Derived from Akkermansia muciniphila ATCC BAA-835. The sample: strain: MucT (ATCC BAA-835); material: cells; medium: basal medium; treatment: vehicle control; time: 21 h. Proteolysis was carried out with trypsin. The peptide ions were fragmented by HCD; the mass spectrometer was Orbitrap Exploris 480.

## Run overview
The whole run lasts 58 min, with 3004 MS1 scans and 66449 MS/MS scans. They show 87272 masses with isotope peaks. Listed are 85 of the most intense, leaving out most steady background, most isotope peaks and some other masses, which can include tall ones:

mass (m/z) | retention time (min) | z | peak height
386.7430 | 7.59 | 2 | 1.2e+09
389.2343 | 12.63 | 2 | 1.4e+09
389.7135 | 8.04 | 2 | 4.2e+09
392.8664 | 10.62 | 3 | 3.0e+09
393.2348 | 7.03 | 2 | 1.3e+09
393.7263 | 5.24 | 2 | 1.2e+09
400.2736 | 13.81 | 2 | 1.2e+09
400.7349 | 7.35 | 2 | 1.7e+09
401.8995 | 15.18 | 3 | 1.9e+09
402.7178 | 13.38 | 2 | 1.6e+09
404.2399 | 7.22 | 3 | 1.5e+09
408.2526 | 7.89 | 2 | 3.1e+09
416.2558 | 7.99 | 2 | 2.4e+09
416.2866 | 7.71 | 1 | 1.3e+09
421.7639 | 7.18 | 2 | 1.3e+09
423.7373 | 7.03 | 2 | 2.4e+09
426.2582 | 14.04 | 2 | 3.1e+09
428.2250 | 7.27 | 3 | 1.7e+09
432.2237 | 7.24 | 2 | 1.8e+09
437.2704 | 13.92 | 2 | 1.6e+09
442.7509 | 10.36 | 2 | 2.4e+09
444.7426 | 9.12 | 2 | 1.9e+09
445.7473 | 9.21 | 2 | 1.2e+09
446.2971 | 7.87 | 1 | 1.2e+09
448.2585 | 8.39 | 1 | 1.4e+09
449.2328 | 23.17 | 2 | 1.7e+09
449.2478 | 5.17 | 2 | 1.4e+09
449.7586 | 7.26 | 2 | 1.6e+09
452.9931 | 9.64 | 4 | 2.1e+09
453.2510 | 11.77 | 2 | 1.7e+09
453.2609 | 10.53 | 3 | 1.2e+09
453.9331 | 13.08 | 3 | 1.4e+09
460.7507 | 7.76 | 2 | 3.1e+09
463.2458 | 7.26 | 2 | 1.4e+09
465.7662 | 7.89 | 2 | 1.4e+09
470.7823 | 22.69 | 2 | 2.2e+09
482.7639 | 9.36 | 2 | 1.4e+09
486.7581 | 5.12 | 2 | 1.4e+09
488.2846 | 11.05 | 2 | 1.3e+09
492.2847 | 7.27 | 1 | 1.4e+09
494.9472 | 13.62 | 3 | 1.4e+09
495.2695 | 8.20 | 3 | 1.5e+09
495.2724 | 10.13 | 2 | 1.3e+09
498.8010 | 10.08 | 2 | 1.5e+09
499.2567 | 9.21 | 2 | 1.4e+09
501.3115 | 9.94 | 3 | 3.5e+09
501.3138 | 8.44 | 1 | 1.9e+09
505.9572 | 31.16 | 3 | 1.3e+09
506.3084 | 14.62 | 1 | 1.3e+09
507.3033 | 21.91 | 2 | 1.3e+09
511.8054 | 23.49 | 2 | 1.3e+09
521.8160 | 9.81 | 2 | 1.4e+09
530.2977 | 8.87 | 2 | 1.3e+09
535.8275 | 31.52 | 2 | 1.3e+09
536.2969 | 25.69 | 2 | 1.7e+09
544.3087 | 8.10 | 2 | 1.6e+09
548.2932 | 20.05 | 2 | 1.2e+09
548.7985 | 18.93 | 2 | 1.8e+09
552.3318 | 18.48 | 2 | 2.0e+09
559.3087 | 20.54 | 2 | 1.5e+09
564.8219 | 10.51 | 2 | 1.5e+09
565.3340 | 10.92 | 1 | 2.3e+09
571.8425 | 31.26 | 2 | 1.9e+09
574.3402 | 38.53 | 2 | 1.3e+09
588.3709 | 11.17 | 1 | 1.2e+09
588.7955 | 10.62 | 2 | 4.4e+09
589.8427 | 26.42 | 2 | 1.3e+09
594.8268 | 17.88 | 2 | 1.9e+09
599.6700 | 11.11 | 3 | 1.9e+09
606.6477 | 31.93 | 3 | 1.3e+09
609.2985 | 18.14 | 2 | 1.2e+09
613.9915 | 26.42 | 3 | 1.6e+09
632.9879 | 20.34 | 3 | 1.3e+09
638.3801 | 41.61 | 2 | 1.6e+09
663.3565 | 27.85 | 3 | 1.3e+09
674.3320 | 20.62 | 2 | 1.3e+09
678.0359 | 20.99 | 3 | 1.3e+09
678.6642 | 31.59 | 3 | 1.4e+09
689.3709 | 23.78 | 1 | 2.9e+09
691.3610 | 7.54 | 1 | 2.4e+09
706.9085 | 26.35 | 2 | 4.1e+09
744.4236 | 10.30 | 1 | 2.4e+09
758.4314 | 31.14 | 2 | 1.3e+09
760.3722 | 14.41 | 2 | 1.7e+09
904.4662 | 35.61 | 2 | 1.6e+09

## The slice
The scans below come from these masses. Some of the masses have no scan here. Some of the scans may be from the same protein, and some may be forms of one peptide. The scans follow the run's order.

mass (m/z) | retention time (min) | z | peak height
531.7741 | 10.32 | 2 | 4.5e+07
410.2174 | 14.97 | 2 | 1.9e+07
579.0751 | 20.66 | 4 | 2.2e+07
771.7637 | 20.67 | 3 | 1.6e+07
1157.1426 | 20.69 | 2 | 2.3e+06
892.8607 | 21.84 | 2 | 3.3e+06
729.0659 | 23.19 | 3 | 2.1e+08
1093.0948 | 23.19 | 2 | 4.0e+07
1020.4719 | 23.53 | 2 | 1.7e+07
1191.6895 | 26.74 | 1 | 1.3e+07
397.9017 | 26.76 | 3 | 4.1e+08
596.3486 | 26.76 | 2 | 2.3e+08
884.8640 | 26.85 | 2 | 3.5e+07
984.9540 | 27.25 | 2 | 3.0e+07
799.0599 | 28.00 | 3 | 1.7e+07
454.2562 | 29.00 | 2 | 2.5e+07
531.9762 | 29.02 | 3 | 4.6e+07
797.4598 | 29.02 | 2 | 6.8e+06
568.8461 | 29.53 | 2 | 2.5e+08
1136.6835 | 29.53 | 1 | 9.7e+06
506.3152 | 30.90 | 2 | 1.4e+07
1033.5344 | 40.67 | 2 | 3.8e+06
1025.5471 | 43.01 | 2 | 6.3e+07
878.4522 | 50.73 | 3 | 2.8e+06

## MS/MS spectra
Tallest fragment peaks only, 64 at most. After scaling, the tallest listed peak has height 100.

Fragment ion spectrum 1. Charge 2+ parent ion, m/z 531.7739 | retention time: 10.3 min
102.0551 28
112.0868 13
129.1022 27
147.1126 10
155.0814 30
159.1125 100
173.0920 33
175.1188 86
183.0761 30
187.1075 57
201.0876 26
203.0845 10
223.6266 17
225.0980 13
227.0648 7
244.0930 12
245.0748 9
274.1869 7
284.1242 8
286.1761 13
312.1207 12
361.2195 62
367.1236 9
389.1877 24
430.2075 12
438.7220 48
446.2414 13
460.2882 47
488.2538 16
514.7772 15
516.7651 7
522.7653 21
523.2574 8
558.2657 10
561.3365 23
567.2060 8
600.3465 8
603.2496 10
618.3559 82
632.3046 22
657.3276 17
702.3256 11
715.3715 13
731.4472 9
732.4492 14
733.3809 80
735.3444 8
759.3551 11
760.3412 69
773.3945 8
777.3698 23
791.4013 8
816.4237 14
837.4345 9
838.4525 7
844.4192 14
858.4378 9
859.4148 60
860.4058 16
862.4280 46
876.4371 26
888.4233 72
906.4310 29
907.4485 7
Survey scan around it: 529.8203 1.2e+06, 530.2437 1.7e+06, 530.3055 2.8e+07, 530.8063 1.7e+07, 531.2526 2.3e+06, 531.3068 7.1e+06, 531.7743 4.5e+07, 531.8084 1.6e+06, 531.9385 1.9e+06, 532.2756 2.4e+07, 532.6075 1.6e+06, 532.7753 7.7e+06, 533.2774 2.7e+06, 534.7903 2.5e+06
What each peak is: 175.1188 -> y1, 777.3698 -> y6, 876.4371 -> y7, 438.7220 -> y7²⁺, 187.1075 -> b2, 286.1761 -> b3, 389.1877 -> b4, 488.2538 -> b5, 773.3945 -> b7, 888.4233 -> b8, 558.2657 -> y4-NH3, 657.3276 -> y5-NH3, 759.3551 -> y6-H2O, 760.3412 -> y6-NH3, 859.4148 -> y7-NH3, 430.2075 -> y7-NH3²⁺, 159.1125 -> a2, 522.7653 -> parent-H2O²⁺, 523.2574 -> parent-NH3²⁺, 203.0845 -> int(VC), 102.0551 -> imm. E, 112.0868 -> imm. R-NH3
Match: SVVCVERDR - 99%
Protein: Dihydrolipoyl dehydrogenase (Amuc_1689, B2UM63)

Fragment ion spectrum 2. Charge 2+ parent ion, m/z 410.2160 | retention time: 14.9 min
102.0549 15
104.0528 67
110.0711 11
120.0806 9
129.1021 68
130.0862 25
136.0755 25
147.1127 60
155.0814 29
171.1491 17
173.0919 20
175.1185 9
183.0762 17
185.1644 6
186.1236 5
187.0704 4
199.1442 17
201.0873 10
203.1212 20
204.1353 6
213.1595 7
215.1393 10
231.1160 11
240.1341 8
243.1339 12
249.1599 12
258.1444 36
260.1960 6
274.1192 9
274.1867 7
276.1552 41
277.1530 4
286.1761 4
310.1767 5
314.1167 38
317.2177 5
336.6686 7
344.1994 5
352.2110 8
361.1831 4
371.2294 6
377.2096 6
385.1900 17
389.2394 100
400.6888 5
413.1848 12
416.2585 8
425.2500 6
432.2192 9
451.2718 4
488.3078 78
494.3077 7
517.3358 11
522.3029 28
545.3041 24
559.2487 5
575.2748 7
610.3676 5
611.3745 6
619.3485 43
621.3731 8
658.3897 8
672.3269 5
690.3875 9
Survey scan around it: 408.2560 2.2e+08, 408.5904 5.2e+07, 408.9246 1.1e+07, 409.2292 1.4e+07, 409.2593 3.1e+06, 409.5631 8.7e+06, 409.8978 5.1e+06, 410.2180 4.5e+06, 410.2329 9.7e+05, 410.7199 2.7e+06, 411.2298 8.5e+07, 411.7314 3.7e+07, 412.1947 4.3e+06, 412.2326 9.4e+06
What each peak is: 147.1127 -> y1, 276.1552 -> y2, 389.2394 -> y3, 488.3078 -> y4, 619.3485 -> y5, 310.1767 -> y5²⁺, 690.3875 -> y6, 201.0873 -> b2, 129.1021 -> y1-H2O, 130.0862 -> y1-NH3, 258.1444 -> y2-H2O, 371.2294 -> y3-H2O, 183.0762 -> b2-H2O, 314.1167 -> b3-H2O, 413.1848 -> b4-H2O, 102.0549 -> a1, 173.0919 -> a2, 185.1644 -> int(VL-CO), 203.1212 -> int(MV-CO), 213.1595 -> int(VL), 215.1393 -> int(LE-CO), 231.1160 -> int(MV), 243.1339 -> int(LE), 344.1994 -> int(MVL), 104.0528 -> imm. M
Match: EAMVLEK - 90%
Protein: Dihydrolipoyl dehydrogenase (Amuc_1689, B2UM63)

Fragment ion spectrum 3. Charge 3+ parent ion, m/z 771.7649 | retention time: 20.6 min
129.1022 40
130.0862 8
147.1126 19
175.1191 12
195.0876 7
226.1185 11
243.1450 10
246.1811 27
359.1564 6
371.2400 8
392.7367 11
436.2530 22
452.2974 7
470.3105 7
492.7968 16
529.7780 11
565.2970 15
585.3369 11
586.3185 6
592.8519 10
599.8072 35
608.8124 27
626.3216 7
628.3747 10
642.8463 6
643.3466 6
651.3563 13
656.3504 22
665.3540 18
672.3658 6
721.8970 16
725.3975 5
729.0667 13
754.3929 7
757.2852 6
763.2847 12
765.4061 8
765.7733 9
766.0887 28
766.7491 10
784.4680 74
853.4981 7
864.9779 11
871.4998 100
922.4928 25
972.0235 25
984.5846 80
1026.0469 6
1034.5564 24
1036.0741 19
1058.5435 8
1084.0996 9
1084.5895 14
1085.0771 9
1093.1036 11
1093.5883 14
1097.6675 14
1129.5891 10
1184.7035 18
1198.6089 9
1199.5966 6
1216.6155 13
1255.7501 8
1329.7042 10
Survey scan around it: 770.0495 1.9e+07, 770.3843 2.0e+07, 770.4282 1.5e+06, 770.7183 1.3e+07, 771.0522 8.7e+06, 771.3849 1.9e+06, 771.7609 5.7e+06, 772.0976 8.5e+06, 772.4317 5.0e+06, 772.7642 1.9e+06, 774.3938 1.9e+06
What each peak is: 147.1126 -> y1, 246.1811 -> y2, 784.4680 -> y7, 392.7367 -> y7²⁺, 871.4998 -> y8, 436.2530 -> y8²⁺, 984.5846 -> y9, 492.7968 -> y9²⁺, 1097.6675 -> y10, 1184.7035 -> y11, 592.8519 -> y11²⁺, 1255.7501 -> y12, 628.3747 -> y12²⁺, 864.9779 -> y17²⁺, 922.4928 -> y18²⁺, 972.0235 -> y19²⁺, 1036.0741 -> y20²⁺, 1093.1036 -> y21²⁺, 729.0667 -> y21³⁺, 243.1450 -> b2, 371.2400 -> b3, 470.3105 -> b4, 585.3369 -> b5, 672.3658 -> b6, 1058.5435 -> b10, 529.7780 -> b10²⁺, 1129.5891 -> b11, 565.2970 -> b11²⁺, 1216.6155 -> b12, 608.8124 -> b12²⁺, 1329.7042 -> b13, 665.3540 -> b13²⁺, 721.8970 -> b14²⁺, 765.4061 -> b15²⁺, 1034.5564 -> b20²⁺, 1084.0996 -> b21²⁺, 129.1022 -> y1-H2O, 130.0862 -> y1-NH3, 853.4981 -> y8-H2O, 1084.5895 -> y21-NH3²⁺, 226.1185 -> b2-NH3, 452.2974 -> b4-H2O, 1198.6089 -> b12-H2O, 1199.5966 -> b12-NH3, 599.8072 -> b12-H2O²⁺, 656.3504 -> b13-H2O²⁺, 1026.0469 -> b20-NH3²⁺, 766.0887 -> parent-NH3³⁺, 359.1564 -> int(TGEA)
Match: KNKVDSVTGEASIISPGRVEVK - 99%
Protein: Dihydrolipoyl dehydrogenase (Amuc_1689, B2UM63)

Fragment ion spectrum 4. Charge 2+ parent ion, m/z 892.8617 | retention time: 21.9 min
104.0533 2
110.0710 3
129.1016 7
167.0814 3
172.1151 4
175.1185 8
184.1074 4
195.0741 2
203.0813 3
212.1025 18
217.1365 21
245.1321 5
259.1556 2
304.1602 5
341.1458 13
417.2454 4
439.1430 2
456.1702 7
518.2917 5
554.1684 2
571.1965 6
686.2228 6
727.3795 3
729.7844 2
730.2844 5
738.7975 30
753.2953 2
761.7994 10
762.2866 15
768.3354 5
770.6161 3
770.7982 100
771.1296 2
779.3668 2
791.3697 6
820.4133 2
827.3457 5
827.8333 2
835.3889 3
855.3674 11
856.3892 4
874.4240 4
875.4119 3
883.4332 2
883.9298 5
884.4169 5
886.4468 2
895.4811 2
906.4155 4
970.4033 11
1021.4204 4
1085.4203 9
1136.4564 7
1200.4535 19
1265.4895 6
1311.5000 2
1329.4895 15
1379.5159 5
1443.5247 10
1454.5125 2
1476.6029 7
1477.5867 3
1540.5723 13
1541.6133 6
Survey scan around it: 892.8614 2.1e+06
What each peak is: 175.1185 -> y1, 304.1602 -> y2, 417.2454 -> y3, 518.2917 -> y4, 768.3354 -> y6, 855.3674 -> y7, 970.4033 -> y8, 1085.4203 -> y9, 1200.4535 -> y10, 1329.4895 -> y11, 1443.5247 -> y12, 1540.5723 -> y13, 770.7982 -> y13²⁺, 827.3457 -> y14²⁺, 245.1321 -> b2, 791.3697 -> y7-CH4SO, 1021.4204 -> y9-CH4SO, 1136.4564 -> y10-CH4SO, 1265.4895 -> y11-CH4SO, 738.7975 -> y13-CH4SO²⁺, 761.7994 -> y13-H2O²⁺, 762.2866 -> y13-NH3²⁺, 217.1365 -> a2, 184.1074 -> int(PN-CO), 212.1025 -> int(PN), 341.1458 -> int(PNE), 456.1702 -> int(PNED), 571.1965 -> int(PNEDD), 686.2228 -> int(PNEDDD), 104.0533 -> imm. M
Match: MLPNEDDDSCM[+15.9949]TLER - 99%
Protein: Dihydrolipoyl dehydrogenase (Amuc_1689, B2UM63)

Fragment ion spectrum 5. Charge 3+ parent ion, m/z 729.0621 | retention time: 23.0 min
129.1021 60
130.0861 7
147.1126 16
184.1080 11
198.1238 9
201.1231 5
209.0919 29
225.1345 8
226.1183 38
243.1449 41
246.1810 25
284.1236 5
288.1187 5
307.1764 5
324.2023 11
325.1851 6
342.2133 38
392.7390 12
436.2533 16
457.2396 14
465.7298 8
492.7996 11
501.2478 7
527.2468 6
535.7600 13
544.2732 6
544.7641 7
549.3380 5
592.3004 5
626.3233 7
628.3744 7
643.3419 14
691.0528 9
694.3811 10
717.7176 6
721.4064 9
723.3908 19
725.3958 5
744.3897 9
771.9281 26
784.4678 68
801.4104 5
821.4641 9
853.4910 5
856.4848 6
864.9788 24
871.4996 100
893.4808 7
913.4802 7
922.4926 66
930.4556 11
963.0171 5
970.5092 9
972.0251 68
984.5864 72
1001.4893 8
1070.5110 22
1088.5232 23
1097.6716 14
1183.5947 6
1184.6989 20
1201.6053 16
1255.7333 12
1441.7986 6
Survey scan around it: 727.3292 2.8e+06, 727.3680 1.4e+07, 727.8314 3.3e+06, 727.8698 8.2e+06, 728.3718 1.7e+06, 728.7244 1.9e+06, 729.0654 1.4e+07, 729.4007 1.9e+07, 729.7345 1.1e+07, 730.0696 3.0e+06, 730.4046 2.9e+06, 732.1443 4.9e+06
Compared with scan 3, the neutral mass is about 128.11 Da lighter. Shared peaks include scan 3's y9²⁺, y10, y11, y12, y12²⁺, y17²⁺, y18²⁺ and y19²⁺. Moved by the same mass, divided by the ion's charge: that scan's b5 to 457.2396 (b4 here), b10 to 930.4556 (b9 here), b10²⁺ to 465.7298 (b9²⁺ here), b11 to 1001.4893 (b10 here), b11²⁺ to 501.2478 (b10²⁺ here).
What each peak is: 147.1126 -> y1, 246.1810 -> y2, 784.4678 -> y7, 392.7390 -> y7²⁺, 871.4996 -> y8, 436.2533 -> y8²⁺, 984.5864 -> y9, 492.7996 -> y9²⁺, 1097.6716 -> y10, 549.3380 -> y10²⁺, 1184.6989 -> y11, 1255.7333 -> y12, 628.3744 -> y12²⁺, 1441.7986 -> y14, 721.4064 -> y14²⁺, 771.9281 -> y15²⁺, 821.4641 -> y16²⁺, 864.9788 -> y17²⁺, 922.4926 -> y18²⁺, 972.0251 -> y19²⁺, 691.0528 -> y20³⁺, 243.1449 -> b2, 342.2133 -> b3, 457.2396 -> b4, 544.2732 -> b5, 643.3419 -> b6, 744.3897 -> b7, 801.4104 -> b8, 930.4556 -> b9, 465.7298 -> b9²⁺, 1001.4893 -> b10, 501.2478 -> b10²⁺, 1088.5232 -> b11, 544.7641 -> b11²⁺, 1201.6053 -> b12, 970.5092 -> b19²⁺, 129.1021 -> y1-H2O, 130.0861 -> y1-NH3, 853.4910 -> y8-H2O, 913.4802 -> y18-H2O²⁺, 963.0171 -> y19-H2O²⁺, 225.1345 -> b2-H2O, 226.1183 -> b2-NH3, 324.2023 -> b3-H2O, 325.1851 -> b3-NH3, 527.2468 -> b5-NH3, 1070.5110 -> b11-H2O, 535.7600 -> b11-H2O²⁺, 1183.5947 -> b12-H2O, 592.3004 -> b12-H2O²⁺, 723.3908 -> parent-NH3³⁺, 201.1231 -> int(VT), 288.1187 -> int(TGE)
Match: NKVDSVTGEASIISPGRVEVK - 90%
Protein: Dihydrolipoyl dehydrogenase (Amuc_1689, B2UM63)

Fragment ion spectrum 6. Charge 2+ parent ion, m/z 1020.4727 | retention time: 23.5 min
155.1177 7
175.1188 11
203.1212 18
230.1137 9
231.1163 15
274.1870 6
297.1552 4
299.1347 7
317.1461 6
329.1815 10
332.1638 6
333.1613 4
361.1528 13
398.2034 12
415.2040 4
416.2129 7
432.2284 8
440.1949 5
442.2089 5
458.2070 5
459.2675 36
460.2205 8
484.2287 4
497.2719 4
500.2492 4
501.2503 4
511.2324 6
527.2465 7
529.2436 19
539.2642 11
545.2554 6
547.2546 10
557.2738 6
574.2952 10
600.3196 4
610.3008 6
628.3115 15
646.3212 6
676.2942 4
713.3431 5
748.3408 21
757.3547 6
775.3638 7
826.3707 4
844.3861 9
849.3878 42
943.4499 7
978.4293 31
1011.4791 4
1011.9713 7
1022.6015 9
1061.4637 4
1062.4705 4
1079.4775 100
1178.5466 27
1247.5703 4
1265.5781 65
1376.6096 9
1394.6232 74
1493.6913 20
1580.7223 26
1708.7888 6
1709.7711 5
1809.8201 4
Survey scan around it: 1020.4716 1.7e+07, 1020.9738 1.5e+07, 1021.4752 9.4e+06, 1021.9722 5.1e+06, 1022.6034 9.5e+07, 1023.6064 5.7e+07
What each peak is: 175.1188 -> y1, 274.1870 -> y2, 459.2675 -> y4, 574.2952 -> y5, 748.3408 -> y6, 849.3878 -> y7, 978.4293 -> y8, 1079.4775 -> y9, 1178.5466 -> y10, 1265.5781 -> y11, 1394.6232 -> y12, 1493.6913 -> y13, 1580.7223 -> y14, 1708.7888 -> y16, 1809.8201 -> y17, 231.1163 -> b2, 332.1638 -> b3, 460.2205 -> b5, 547.2546 -> b6, 646.3212 -> b7, 775.3638 -> b8, 1061.4637 -> y9-H2O, 1247.5703 -> y11-H2O, 1376.6096 -> y12-H2O, 442.2089 -> b5-H2O, 529.2436 -> b6-H2O, 628.3115 -> b7-H2O, 757.3547 -> b8-H2O, 844.3861 -> b9-H2O, 943.4499 -> b10-H2O, 203.1212 -> a2, 432.2284 -> a5, 230.1137 -> int(TGA), 317.1461 -> int(TGAS), 361.1528 -> int(MTGA), 1062.4705 -> y9-H2O iso1
Match: VMTGASVESVTETC[+71.0371]DGQVR - 90%
Protein: Dihydrolipoyl dehydrogenase (Amuc_1689, B2UM63)

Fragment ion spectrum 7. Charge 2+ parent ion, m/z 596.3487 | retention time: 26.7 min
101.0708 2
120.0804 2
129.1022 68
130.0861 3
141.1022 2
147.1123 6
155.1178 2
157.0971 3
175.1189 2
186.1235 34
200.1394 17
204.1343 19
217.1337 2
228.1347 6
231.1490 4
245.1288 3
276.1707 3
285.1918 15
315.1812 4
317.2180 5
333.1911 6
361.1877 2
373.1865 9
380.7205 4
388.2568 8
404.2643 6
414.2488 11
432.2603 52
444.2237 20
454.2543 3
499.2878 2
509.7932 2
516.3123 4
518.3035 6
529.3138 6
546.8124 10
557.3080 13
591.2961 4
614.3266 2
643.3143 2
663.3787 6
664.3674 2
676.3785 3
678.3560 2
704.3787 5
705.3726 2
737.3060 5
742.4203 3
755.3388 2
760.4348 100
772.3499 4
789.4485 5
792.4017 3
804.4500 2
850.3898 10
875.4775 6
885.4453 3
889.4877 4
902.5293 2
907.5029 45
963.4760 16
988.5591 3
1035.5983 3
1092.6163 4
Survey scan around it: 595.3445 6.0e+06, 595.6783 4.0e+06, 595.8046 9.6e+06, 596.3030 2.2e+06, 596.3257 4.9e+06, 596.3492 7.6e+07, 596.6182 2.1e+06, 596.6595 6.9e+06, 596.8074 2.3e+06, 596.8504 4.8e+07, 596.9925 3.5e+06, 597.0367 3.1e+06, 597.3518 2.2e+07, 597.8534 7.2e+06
What each peak is: 147.1123 -> y1, 204.1343 -> y2, 317.2180 -> y3, 388.2568 -> y4, 516.3123 -> y5, 663.3787 -> y6, 760.4348 -> y7, 380.7205 -> y7²⁺, 907.5029 -> y8, 454.2543 -> y8²⁺, 1035.5983 -> y9, 518.3035 -> y9²⁺, 1092.6163 -> y10, 546.8124 -> y10²⁺, 157.0971 -> b2, 285.1918 -> b3, 432.2603 -> b4, 529.3138 -> b5, 676.3785 -> b6, 875.4775 -> b8, 988.5591 -> b9, 130.0861 -> y1-NH3, 186.1235 -> y2-H2O, 499.2878 -> y5-NH3, 509.7932 -> y9-NH3²⁺, 414.2488 -> b4-H2O, 129.1022 -> a2, 404.2643 -> a4, 217.1337 -> int(FP-CO), 245.1288 -> int(FP), 276.1707 -> int(KF), 333.1911 -> int(GKF), 373.1865 -> int(PFQ), 444.2237 -> int(PFQA), 557.3080 -> int(PFQAI), 614.3266 -> int(PFQAIG), 101.0708 -> imm. Q, 120.0804 -> imm. F
Match: VGKFPFQAIGK - 99%
Protein: Dihydrolipoyl dehydrogenase (Amuc_1689, B2UM63)

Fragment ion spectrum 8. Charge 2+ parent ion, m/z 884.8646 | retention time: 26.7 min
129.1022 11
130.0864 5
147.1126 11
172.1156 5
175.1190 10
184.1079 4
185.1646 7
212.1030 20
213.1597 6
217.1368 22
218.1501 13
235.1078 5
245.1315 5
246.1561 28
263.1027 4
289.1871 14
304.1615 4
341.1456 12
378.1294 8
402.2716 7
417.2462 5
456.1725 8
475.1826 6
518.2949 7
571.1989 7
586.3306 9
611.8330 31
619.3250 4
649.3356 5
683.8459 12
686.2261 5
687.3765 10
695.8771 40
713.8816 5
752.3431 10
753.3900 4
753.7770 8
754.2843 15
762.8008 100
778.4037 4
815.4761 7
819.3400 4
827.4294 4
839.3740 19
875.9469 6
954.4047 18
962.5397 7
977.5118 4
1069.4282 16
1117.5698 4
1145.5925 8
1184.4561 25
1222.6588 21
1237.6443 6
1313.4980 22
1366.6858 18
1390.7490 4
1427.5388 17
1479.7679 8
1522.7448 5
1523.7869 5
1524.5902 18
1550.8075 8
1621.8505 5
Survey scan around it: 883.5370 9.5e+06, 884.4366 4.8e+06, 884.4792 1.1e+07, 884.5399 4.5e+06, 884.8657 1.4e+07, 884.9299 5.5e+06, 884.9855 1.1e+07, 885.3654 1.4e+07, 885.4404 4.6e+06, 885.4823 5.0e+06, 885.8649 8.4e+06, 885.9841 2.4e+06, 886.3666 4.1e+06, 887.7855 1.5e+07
Against scan 4, the neutral mass is about 15.99 Da lighter. The peaks in common include scan 4's b2, y1, y2, y3 and y4. Moved by the same mass: scan 4's y6 to 752.3431, y7 to 839.3740, y8 to 954.4047, y9 to 1069.4282, y10 to 1184.4561.
What each peak is: 175.1190 -> y1, 304.1615 -> y2, 417.2462 -> y3, 518.2949 -> y4, 649.3356 -> y5, 752.3431 -> y6, 839.3740 -> y7, 954.4047 -> y8, 1069.4282 -> y9, 1184.4561 -> y10, 1313.4980 -> y11, 1427.5388 -> y12, 1524.5902 -> y13, 762.8008 -> y13²⁺, 819.3400 -> y14²⁺, 245.1315 -> b2, 754.2843 -> y13-NH3²⁺, 217.1368 -> a2, 184.1079 -> int(PN-CO), 212.1030 -> int(PN), 341.1456 -> int(PNE), 456.1725 -> int(PNED), 571.1989 -> int(PNEDD), 686.2261 -> int(PNEDDD)
Match: MLPNEDDDSCMTLER - 99%
Protein: Dihydrolipoyl dehydrogenase (Amuc_1689, B2UM63)
Probable second peptide in the scan: DFDPAPYFKTPKDAR/2 at m/z 884.44, with 246.1561 -> y2, 263.1027 -> b2, 378.1294 -> b3, 475.1826 -> b4, 586.3306 -> y5, 687.3765 -> y6, 815.4761 -> y7, 962.5397 -> y8, 1222.6588 -> y10, 1390.7490 -> y12

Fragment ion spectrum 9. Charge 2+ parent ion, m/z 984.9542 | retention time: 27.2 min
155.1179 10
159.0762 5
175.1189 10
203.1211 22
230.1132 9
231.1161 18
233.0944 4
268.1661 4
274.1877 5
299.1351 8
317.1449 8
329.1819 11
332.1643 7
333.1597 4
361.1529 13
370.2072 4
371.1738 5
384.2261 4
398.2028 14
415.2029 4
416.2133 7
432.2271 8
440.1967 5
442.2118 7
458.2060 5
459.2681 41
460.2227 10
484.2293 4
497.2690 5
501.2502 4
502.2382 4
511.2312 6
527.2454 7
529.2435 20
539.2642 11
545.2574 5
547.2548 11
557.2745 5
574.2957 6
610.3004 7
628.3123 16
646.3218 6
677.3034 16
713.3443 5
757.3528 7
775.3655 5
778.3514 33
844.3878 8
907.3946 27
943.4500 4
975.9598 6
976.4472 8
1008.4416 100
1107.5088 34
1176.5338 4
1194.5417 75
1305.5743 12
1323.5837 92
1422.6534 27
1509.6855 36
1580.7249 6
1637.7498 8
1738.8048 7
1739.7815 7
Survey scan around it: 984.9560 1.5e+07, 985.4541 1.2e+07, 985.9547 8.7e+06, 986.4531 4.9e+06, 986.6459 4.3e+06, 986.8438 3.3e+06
Compared with scan 6, the neutral mass is about 71.04 Da lighter. The peaks in common include scan 6's b5, b6, b7, b8, y1, y2, y4 and y5. Moved by the same mass: scan 6's y6 to 677.3034, y7 to 778.3514, y8 to 907.3946, y9 to 1008.4416, y10 to 1107.5088.
What each peak is: 175.1189 -> y1, 274.1877 -> y2, 459.2681 -> y4, 574.2957 -> y5, 677.3034 -> y6, 778.3514 -> y7, 907.3946 -> y8, 1008.4416 -> y9, 1107.5088 -> y10, 1194.5417 -> y11, 1323.5837 -> y12, 1422.6534 -> y13, 1509.6855 -> y14, 1580.7249 -> y15, 1637.7498 -> y16, 1738.8048 -> y17, 231.1161 -> b2, 332.1643 -> b3, 460.2227 -> b5, 547.2548 -> b6, 646.3218 -> b7, 775.3655 -> b8, 545.2574 -> y10-H2O²⁺, 1176.5338 -> y11-H2O, 1305.5743 -> y12-H2O, 371.1738 -> b4-H2O, 442.2118 -> b5-H2O, 529.2435 -> b6-H2O, 628.3123 -> b7-H2O, 757.3528 -> b8-H2O, 844.3878 -> b9-H2O, 943.4500 -> b10-H2O, 203.1211 -> a2, 432.2271 -> a5, 976.4472 -> parent-NH3²⁺, 159.0762 -> int(TG), 230.1132 -> int(TGA), 233.0944 -> int(MT), 317.1449 -> int(TGAS), 361.1529 -> int(MTGA)
Match: VMTGASVESVTETCDGQVR - 99%
Protein: Dihydrolipoyl dehydrogenase (Amuc_1689, B2UM63)

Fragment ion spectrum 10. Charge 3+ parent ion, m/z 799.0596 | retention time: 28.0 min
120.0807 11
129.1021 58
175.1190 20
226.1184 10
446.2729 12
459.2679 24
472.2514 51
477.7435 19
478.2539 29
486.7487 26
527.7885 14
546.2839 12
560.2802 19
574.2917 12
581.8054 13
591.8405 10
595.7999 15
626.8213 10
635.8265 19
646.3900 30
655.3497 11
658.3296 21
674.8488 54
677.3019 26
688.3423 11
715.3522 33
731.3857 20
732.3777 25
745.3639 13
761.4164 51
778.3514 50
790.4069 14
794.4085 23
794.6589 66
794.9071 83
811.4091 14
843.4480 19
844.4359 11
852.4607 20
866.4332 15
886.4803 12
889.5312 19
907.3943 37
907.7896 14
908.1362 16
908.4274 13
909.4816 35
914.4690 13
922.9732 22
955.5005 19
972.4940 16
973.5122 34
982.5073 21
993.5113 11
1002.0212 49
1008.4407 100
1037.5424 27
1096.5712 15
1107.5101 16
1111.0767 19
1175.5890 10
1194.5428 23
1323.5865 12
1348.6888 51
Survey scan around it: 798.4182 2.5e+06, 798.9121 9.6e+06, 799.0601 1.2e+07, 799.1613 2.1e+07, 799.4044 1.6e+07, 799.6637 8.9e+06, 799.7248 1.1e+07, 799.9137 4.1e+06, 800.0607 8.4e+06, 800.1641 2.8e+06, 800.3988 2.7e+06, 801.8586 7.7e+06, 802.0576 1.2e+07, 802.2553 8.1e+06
Against scan 9, this peptide measures about 426.26 Da heavier. Recurring here: that scan's y5, y6, y7, y8, y9, y10, y11 and y12. Moved by the same mass: scan 9's b5 to 886.4803 (b9 here), b6 to 973.5122 (b10 here).
What each peak is: 175.1190 -> y1, 459.2679 -> y4, 574.2917 -> y5, 677.3019 -> y6, 778.3514 -> y7, 907.3943 -> y8, 1008.4407 -> y9, 1107.5101 -> y10, 1194.5428 -> y11, 1323.5865 -> y12, 886.4803 -> b9, 973.5122 -> b10, 955.5005 -> b10-H2O, 478.2539 -> b10-H2O²⁺, 527.7885 -> b11-H2O²⁺, 635.8265 -> b13-H2O²⁺
Match: QGIKVMTGASVESVTETCDGQVR - 99%
Protein: Dihydrolipoyl dehydrogenase (Amuc_1689, B2UM63)

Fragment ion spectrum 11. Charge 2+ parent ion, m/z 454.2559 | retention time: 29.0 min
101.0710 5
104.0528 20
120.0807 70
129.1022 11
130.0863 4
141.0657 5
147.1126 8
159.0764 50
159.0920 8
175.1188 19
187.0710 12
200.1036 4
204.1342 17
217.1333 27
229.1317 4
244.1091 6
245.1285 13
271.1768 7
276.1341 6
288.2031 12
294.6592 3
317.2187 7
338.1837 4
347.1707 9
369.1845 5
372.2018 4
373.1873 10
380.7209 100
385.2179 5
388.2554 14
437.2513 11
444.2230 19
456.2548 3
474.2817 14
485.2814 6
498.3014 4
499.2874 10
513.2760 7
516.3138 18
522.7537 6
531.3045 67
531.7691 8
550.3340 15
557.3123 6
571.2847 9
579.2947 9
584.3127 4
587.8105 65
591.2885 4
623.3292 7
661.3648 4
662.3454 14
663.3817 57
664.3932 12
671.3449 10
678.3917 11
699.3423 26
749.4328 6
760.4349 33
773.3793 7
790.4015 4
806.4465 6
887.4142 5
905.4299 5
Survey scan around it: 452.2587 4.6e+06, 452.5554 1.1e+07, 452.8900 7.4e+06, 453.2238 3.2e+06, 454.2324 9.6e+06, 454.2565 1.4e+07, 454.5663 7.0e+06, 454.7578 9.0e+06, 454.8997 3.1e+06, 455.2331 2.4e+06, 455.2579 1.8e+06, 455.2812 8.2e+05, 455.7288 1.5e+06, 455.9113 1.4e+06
Against scan 7, the neutral mass is about 284.19 Da lighter. Recurring here: that scan's y1, y2, y3, y4, y5, y6, y7 and y7²⁺. Moved by the same mass: that scan's b5 to 245.1285 (b2 here), b8 to 591.2885 (b5 here).
What each peak is: 147.1126 -> y1, 204.1342 -> y2, 317.2187 -> y3, 388.2554 -> y4, 516.3138 -> y5, 663.3817 -> y6, 760.4349 -> y7, 380.7209 -> y7²⁺, 245.1285 -> b2, 591.2885 -> b5, 129.1022 -> y1-H2O, 130.0863 -> y1-NH3, 499.2874 -> y5-NH3, 217.1333 -> a2, 200.1036 -> int(QA), 276.1341 -> int(FQ), 347.1707 -> int(FQA), 373.1873 -> int(PFQ), 444.2230 -> int(PFQA), 557.3123 -> int(PFQAI), 101.0710 -> imm. Q, 120.0807 -> imm. F
Match: FPFQAIGK - 99%
Protein: Dihydrolipoyl dehydrogenase (Amuc_1689, B2UM63)
Probable second peptide in the scan: DALRDQMGWIR/3 at m/z 454.23, with 175.1188 -> y1, 187.0710 -> b2, 288.2031 -> y2, 456.2548 -> b4, 474.2817 -> y3, 531.3045 -> y4, 571.2847 -> b5, 662.3454 -> y5, 699.3423 -> b6, 790.4015 -> y6, 905.4299 -> y7

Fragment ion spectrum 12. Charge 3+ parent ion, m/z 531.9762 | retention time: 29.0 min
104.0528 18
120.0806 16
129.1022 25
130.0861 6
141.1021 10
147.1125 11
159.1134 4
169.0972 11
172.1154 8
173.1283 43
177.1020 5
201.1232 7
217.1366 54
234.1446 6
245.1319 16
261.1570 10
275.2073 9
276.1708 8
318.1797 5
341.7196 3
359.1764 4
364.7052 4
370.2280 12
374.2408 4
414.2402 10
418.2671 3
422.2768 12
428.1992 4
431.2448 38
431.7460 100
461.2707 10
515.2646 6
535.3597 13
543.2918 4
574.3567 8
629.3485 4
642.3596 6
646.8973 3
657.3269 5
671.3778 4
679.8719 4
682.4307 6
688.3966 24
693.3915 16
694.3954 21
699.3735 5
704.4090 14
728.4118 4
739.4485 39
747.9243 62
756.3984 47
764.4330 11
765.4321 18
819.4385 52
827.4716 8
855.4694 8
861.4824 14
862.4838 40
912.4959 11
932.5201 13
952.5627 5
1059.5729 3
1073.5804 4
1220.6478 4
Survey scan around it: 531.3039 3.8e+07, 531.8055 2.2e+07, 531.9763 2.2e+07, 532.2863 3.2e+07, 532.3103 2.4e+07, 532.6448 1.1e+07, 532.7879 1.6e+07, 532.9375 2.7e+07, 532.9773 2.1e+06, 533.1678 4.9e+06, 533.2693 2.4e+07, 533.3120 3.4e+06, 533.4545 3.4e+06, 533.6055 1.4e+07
What each peak is: 147.1125 -> y1, 275.2073 -> y2, 422.2768 -> y3, 535.3597 -> y4, 682.4307 -> y5, 341.7196 -> y5²⁺, 739.4485 -> y6, 370.2280 -> y6²⁺, 952.5627 -> y9, 646.8973 -> y12²⁺, 704.4090 -> y13²⁺, 747.9243 -> y14²⁺, 642.3596 -> b6, 699.3735 -> b7, 756.3984 -> b8, 855.4694 -> b9, 912.4959 -> b10, 1059.5729 -> b11, 129.1022 -> y1-H2O, 130.0861 -> y1-NH3, 169.0972 -> b2-H2O, 159.1134 -> a2, 827.4716 -> a9, 318.1797 -> int(GFL), 120.0806 -> imm. F
Match: VSDRLAGGVGFLFKK - 99%
Protein: Dihydrolipoyl dehydrogenase (Amuc_1689, B2UM63)
Probable second peptide in the scan: MLMNLSINK/2 at m/z 532.29, with 245.1319 -> b2, 261.1570 -> y2, 374.2408 -> y3, 461.2707 -> y4, 574.3567 -> y5, 688.3966 -> y6, 819.4385 -> y7, 932.5201 -> y8

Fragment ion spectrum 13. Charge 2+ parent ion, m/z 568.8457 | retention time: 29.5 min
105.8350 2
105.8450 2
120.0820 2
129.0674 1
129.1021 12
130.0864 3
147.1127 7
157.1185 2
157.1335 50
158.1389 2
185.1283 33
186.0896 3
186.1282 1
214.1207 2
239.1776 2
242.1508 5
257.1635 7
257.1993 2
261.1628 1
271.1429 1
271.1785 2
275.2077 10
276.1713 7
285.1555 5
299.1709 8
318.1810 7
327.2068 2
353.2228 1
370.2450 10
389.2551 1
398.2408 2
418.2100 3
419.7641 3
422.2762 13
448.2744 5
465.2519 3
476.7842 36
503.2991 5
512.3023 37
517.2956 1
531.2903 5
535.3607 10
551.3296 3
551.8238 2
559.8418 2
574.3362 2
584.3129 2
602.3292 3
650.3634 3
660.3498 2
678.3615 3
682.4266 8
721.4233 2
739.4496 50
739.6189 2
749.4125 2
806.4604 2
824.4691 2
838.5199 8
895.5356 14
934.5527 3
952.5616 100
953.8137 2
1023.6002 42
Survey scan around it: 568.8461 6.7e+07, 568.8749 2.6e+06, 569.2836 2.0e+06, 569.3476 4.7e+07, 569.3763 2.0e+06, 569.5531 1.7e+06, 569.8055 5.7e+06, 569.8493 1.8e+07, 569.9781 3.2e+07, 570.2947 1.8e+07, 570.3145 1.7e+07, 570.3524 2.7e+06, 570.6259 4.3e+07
Compared with scan 12, this peptide measures about 457.23 Da lighter. Recurring here: scan 12's y1, y2, y3, y4, y5, y6 and y9. Shifted by that mass: that scan's b6 to 185.1283 (b2 here), b7 to 242.1508 (b3 here), b8 to 299.1709 (b4 here), b9 to 398.2408 (b5 here), b11 to 602.3292 (b7 here).
What each peak is: 147.1127 -> y1, 275.2077 -> y2, 422.2762 -> y3, 535.3607 -> y4, 682.4266 -> y5, 739.4496 -> y6, 838.5199 -> y7, 419.7641 -> y7²⁺, 895.5356 -> y8, 448.2744 -> y8²⁺, 952.5616 -> y9, 476.7842 -> y9²⁺, 1023.6002 -> y10, 512.3023 -> y10²⁺, 185.1283 -> b2, 242.1508 -> b3, 299.1709 -> b4, 398.2408 -> b5, 602.3292 -> b7, 129.1021 -> y1-H2O, 130.0864 -> y1-NH3, 257.1993 -> y2-H2O, 584.3129 -> b7-H2O, 157.1335 -> a2, 271.1785 -> a4, 370.2450 -> a5, 574.3362 -> a7, 559.8418 -> parent-H2O²⁺, 129.0674 -> int(AG), 214.1207 -> int(GGV), 276.1713 -> int(FK), 285.1555 -> int(AGGV), 318.1810 -> int(GFL), 389.2551 -> int(LFK), 465.2519 -> int(GFLF), 120.0820 -> imm. F, 158.1389 -> a2 iso1
Match: LAGGVGFLFKK - 99%
Protein: Dihydrolipoyl dehydrogenase (Amuc_1689, B2UM63)

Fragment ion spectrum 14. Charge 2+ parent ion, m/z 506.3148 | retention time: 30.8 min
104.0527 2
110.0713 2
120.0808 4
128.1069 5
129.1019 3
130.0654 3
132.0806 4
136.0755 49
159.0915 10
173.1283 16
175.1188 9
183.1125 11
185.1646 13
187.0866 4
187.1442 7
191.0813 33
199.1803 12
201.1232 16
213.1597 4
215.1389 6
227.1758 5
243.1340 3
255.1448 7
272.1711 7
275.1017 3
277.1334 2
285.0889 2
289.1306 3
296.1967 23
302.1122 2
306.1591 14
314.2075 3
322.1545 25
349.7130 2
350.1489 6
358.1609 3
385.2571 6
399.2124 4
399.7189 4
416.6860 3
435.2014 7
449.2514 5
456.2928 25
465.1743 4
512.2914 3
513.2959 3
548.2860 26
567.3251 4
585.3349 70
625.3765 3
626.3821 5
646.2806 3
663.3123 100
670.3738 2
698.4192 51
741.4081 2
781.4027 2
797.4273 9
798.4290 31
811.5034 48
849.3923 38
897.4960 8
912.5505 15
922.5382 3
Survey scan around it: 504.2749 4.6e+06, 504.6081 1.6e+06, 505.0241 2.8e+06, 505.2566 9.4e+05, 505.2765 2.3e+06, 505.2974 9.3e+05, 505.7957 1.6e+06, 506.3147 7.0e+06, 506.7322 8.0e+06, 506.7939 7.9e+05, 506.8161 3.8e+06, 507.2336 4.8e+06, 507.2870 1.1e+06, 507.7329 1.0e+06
What each peak is: 175.1188 -> y1, 272.1711 -> y2, 385.2571 -> y3, 456.2928 -> y4, 585.3349 -> y5, 698.4192 -> y6, 349.7130 -> y6²⁺, 811.5034 -> y7, 912.5505 -> y8, 201.1232 -> b2, 314.2075 -> b3, 255.1448 -> y2-NH3, 567.3251 -> y5-H2O, 183.1125 -> b2-H2O, 296.1967 -> b3-H2O, 173.1283 -> a2
Match: VTLIEALPR - 99%
Protein: Dihydrolipoyl dehydrogenase (Amuc_1689, B2UM63)
Probable second peptide in the scan: YWDIEMR/2 at m/z 506.73, with 306.1591 -> y2, 350.1489 -> b2, 435.2014 -> y3, 465.1743 -> b3, 548.2860 -> y4, 663.3123 -> y5, 849.3923 -> y6

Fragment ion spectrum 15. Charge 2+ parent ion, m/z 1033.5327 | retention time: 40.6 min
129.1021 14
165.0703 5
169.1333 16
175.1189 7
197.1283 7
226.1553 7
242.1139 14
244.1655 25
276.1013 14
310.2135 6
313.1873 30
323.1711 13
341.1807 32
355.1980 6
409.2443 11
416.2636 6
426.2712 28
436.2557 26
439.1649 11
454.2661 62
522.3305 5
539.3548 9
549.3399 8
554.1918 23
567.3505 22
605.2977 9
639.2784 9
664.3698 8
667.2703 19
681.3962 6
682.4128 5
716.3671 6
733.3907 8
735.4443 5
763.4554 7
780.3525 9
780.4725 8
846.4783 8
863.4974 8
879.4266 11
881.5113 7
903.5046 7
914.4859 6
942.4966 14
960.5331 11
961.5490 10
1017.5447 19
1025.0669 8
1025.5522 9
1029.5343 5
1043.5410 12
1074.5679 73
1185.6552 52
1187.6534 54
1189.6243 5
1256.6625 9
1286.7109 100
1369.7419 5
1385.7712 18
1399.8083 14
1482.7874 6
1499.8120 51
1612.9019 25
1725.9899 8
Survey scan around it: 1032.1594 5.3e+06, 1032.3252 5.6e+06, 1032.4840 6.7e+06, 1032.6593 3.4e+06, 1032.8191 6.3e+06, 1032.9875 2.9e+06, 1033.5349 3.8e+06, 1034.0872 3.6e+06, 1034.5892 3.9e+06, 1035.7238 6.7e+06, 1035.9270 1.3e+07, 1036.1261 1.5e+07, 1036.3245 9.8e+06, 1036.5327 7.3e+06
What each peak is: 175.1189 -> y1, 416.2636 -> y4, 903.5046 -> y9, 960.5331 -> y10, 1017.5447 -> y11, 1074.5679 -> y12, 1187.6534 -> y13, 1286.7109 -> y14, 1399.8083 -> y15, 276.1013 -> b2, 439.1649 -> b3, 554.1918 -> b4, 667.2703 -> b5, 780.3525 -> b6, 879.4266 -> b7, 639.2784 -> a5
Match: M[+15.9949]QYDLIVIGGGPAGYVGAIR - 90%
Protein: Dihydrolipoyl dehydrogenase (Amuc_1689, B2UM63)
Probable second peptide in the scan: SGPVLINVTPELLKTMEPK/2 at m/z 1033.58, with 242.1139 -> b3, 244.1655 -> y2, 341.1807 -> b4, 454.2661 -> b5, 567.3505 -> b6, 605.2977 -> y5, 681.3962 -> b7, 733.3907 -> y6, 846.4783 -> y7, 881.5113 -> b9, 1185.6552 -> y10, 1385.7712 -> y12, 1499.8120 -> y13, 1612.9019 -> y14, 1725.9899 -> y15

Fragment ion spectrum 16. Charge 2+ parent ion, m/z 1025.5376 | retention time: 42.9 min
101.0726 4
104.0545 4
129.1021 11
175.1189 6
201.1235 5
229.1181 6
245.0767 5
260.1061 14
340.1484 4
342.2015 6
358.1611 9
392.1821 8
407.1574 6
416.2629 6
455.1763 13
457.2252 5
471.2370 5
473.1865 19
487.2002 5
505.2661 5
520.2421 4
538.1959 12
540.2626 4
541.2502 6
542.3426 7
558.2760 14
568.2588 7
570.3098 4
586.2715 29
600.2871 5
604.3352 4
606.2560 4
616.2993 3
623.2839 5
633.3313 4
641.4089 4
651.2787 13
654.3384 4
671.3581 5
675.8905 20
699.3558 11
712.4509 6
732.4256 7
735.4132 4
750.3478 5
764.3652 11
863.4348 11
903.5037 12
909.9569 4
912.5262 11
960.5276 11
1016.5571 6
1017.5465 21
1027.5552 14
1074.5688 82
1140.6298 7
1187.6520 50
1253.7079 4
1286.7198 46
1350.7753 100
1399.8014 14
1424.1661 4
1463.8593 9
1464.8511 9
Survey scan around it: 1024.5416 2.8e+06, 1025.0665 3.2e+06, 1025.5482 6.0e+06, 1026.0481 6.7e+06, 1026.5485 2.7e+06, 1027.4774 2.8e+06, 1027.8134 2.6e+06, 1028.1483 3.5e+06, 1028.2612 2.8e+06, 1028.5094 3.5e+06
Relative to scan 15, this peptide measures about 15.99 Da lighter. Shared peaks include that scan's y4, y9, y10, y11, y12, y13, y14 and y15. Moved by the same mass: scan 15's b2 to 260.1061, b4 to 538.1959, b5 to 651.2787, b6 to 764.3652, b7 to 863.4348.
What each peak is: 175.1189 -> y1, 416.2629 -> y4, 735.4132 -> y7, 903.5037 -> y9, 960.5276 -> y10, 1017.5465 -> y11, 1074.5688 -> y12, 1187.6520 -> y13, 1286.7198 -> y14, 1399.8014 -> y15, 260.1061 -> b2, 538.1959 -> b4, 651.2787 -> b5, 764.3652 -> b6, 863.4348 -> b7, 623.2839 -> a5, 342.2015 -> int(DLI), 392.1821 -> int(YDL), 407.1574 -> int(QYD), 505.2661 -> int(YDLI), 520.2421 -> int(QYDL), 104.0545 -> imm. M
Match: MQYDLIVIGGGPAGYVGAIR - 90%
Protein: Dihydrolipoyl dehydrogenase (Amuc_1689, B2UM63)
Probable second peptide in the scan: EVEDLLPLLDAEAVAARPK/2 at m/z 1025.07, with 229.1181 -> b2, 358.1611 -> b3, 473.1865 -> b4, 542.3426 -> y5, 586.2715 -> b5, 641.4089 -> y6, 699.3558 -> b6, 712.4509 -> y7, 912.5262 -> y9, 1027.5552 -> y10, 1140.6298 -> y11, 1350.7753 -> y13, 1463.8593 -> y14

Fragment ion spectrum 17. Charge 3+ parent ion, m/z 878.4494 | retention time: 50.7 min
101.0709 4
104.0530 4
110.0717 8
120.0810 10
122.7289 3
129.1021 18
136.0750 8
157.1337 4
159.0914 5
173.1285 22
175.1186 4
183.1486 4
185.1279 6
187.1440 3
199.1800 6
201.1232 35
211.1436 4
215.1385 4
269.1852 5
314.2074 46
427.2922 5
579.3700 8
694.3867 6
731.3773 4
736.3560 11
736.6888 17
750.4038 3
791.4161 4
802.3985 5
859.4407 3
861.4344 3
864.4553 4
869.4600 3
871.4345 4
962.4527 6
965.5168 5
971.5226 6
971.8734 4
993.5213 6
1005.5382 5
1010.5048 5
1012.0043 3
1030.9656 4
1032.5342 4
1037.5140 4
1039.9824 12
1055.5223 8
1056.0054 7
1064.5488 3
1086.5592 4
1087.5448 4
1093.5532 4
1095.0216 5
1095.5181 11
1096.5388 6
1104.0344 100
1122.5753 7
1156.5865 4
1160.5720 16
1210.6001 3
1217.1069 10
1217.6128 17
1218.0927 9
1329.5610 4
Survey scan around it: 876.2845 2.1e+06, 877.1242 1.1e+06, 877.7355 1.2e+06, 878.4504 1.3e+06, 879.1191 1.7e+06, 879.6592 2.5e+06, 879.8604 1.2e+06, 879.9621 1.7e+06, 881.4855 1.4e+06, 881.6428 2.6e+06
What each peak is: -
Match: unassigned

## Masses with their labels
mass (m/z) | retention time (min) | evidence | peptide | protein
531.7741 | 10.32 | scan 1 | SVVCVERDR | Dihydrolipoyl dehydrogenase (B2UM63)
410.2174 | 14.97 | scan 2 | EAMVLEK | Dihydrolipoyl dehydrogenase (B2UM63)
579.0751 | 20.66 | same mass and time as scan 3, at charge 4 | KNKVDSVTGEASIISPGRVEVK | Dihydrolipoyl dehydrogenase (B2UM63)
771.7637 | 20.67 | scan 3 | KNKVDSVTGEASIISPGRVEVK | Dihydrolipoyl dehydrogenase (B2UM63)
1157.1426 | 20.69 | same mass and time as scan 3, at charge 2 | KNKVDSVTGEASIISPGRVEVK | Dihydrolipoyl dehydrogenase (B2UM63)
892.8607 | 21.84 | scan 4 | MLPNEDDDSCM[+15.9949]TLER | Dihydrolipoyl dehydrogenase (B2UM63)
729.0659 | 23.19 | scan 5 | NKVDSVTGEASIISPGRVEVK | Dihydrolipoyl dehydrogenase (B2UM63)
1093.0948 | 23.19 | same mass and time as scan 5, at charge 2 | NKVDSVTGEASIISPGRVEVK | Dihydrolipoyl dehydrogenase (B2UM63)
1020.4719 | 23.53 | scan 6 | VMTGASVESVTETC[+71.0371]DGQVR | Dihydrolipoyl dehydrogenase (B2UM63)
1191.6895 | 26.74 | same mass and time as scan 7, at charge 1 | VGKFPFQAIGK | Dihydrolipoyl dehydrogenase (B2UM63)
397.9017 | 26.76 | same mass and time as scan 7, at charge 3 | VGKFPFQAIGK | Dihydrolipoyl dehydrogenase (B2UM63)
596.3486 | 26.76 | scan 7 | VGKFPFQAIGK | Dihydrolipoyl dehydrogenase (B2UM63)
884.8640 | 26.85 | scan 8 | MLPNEDDDSCMTLER | Dihydrolipoyl dehydrogenase (B2UM63)
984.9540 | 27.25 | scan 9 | VMTGASVESVTETCDGQVR | Dihydrolipoyl dehydrogenase (B2UM63)
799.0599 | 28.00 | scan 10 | QGIKVMTGASVESVTETCDGQVR | Dihydrolipoyl dehydrogenase (B2UM63)
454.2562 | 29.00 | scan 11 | FPFQAIGK | Dihydrolipoyl dehydrogenase (B2UM63)
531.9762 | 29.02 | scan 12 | VSDRLAGGVGFLFKK | Dihydrolipoyl dehydrogenase (B2UM63)
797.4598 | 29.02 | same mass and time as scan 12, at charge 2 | VSDRLAGGVGFLFKK | Dihydrolipoyl dehydrogenase (B2UM63)
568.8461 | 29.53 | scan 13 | LAGGVGFLFKK | Dihydrolipoyl dehydrogenase (B2UM63)
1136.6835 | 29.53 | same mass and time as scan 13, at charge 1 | LAGGVGFLFKK | Dihydrolipoyl dehydrogenase (B2UM63)
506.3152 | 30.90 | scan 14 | VTLIEALPR | Dihydrolipoyl dehydrogenase (B2UM63)
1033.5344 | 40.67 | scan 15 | M[+15.9949]QYDLIVIGGGPAGYVGAIR | Dihydrolipoyl dehydrogenase (B2UM63)
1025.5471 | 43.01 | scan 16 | MQYDLIVIGGGPAGYVGAIR | Dihydrolipoyl dehydrogenase (B2UM63)
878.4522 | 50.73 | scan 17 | not assigned | -

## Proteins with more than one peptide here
- Scans 1, 2, 3, 4, 5, 6, 7, 8, 9, 10, 11, 12, 13, 14, 15 and 16: 13 peptides of Dihydrolipoyl dehydrogenase (Amuc_1689, B2UM63). These scans cover residues 1-20, 27-35, 89-124, 164-170, 198-221, 226-248 and 372-382 of its 462 residues.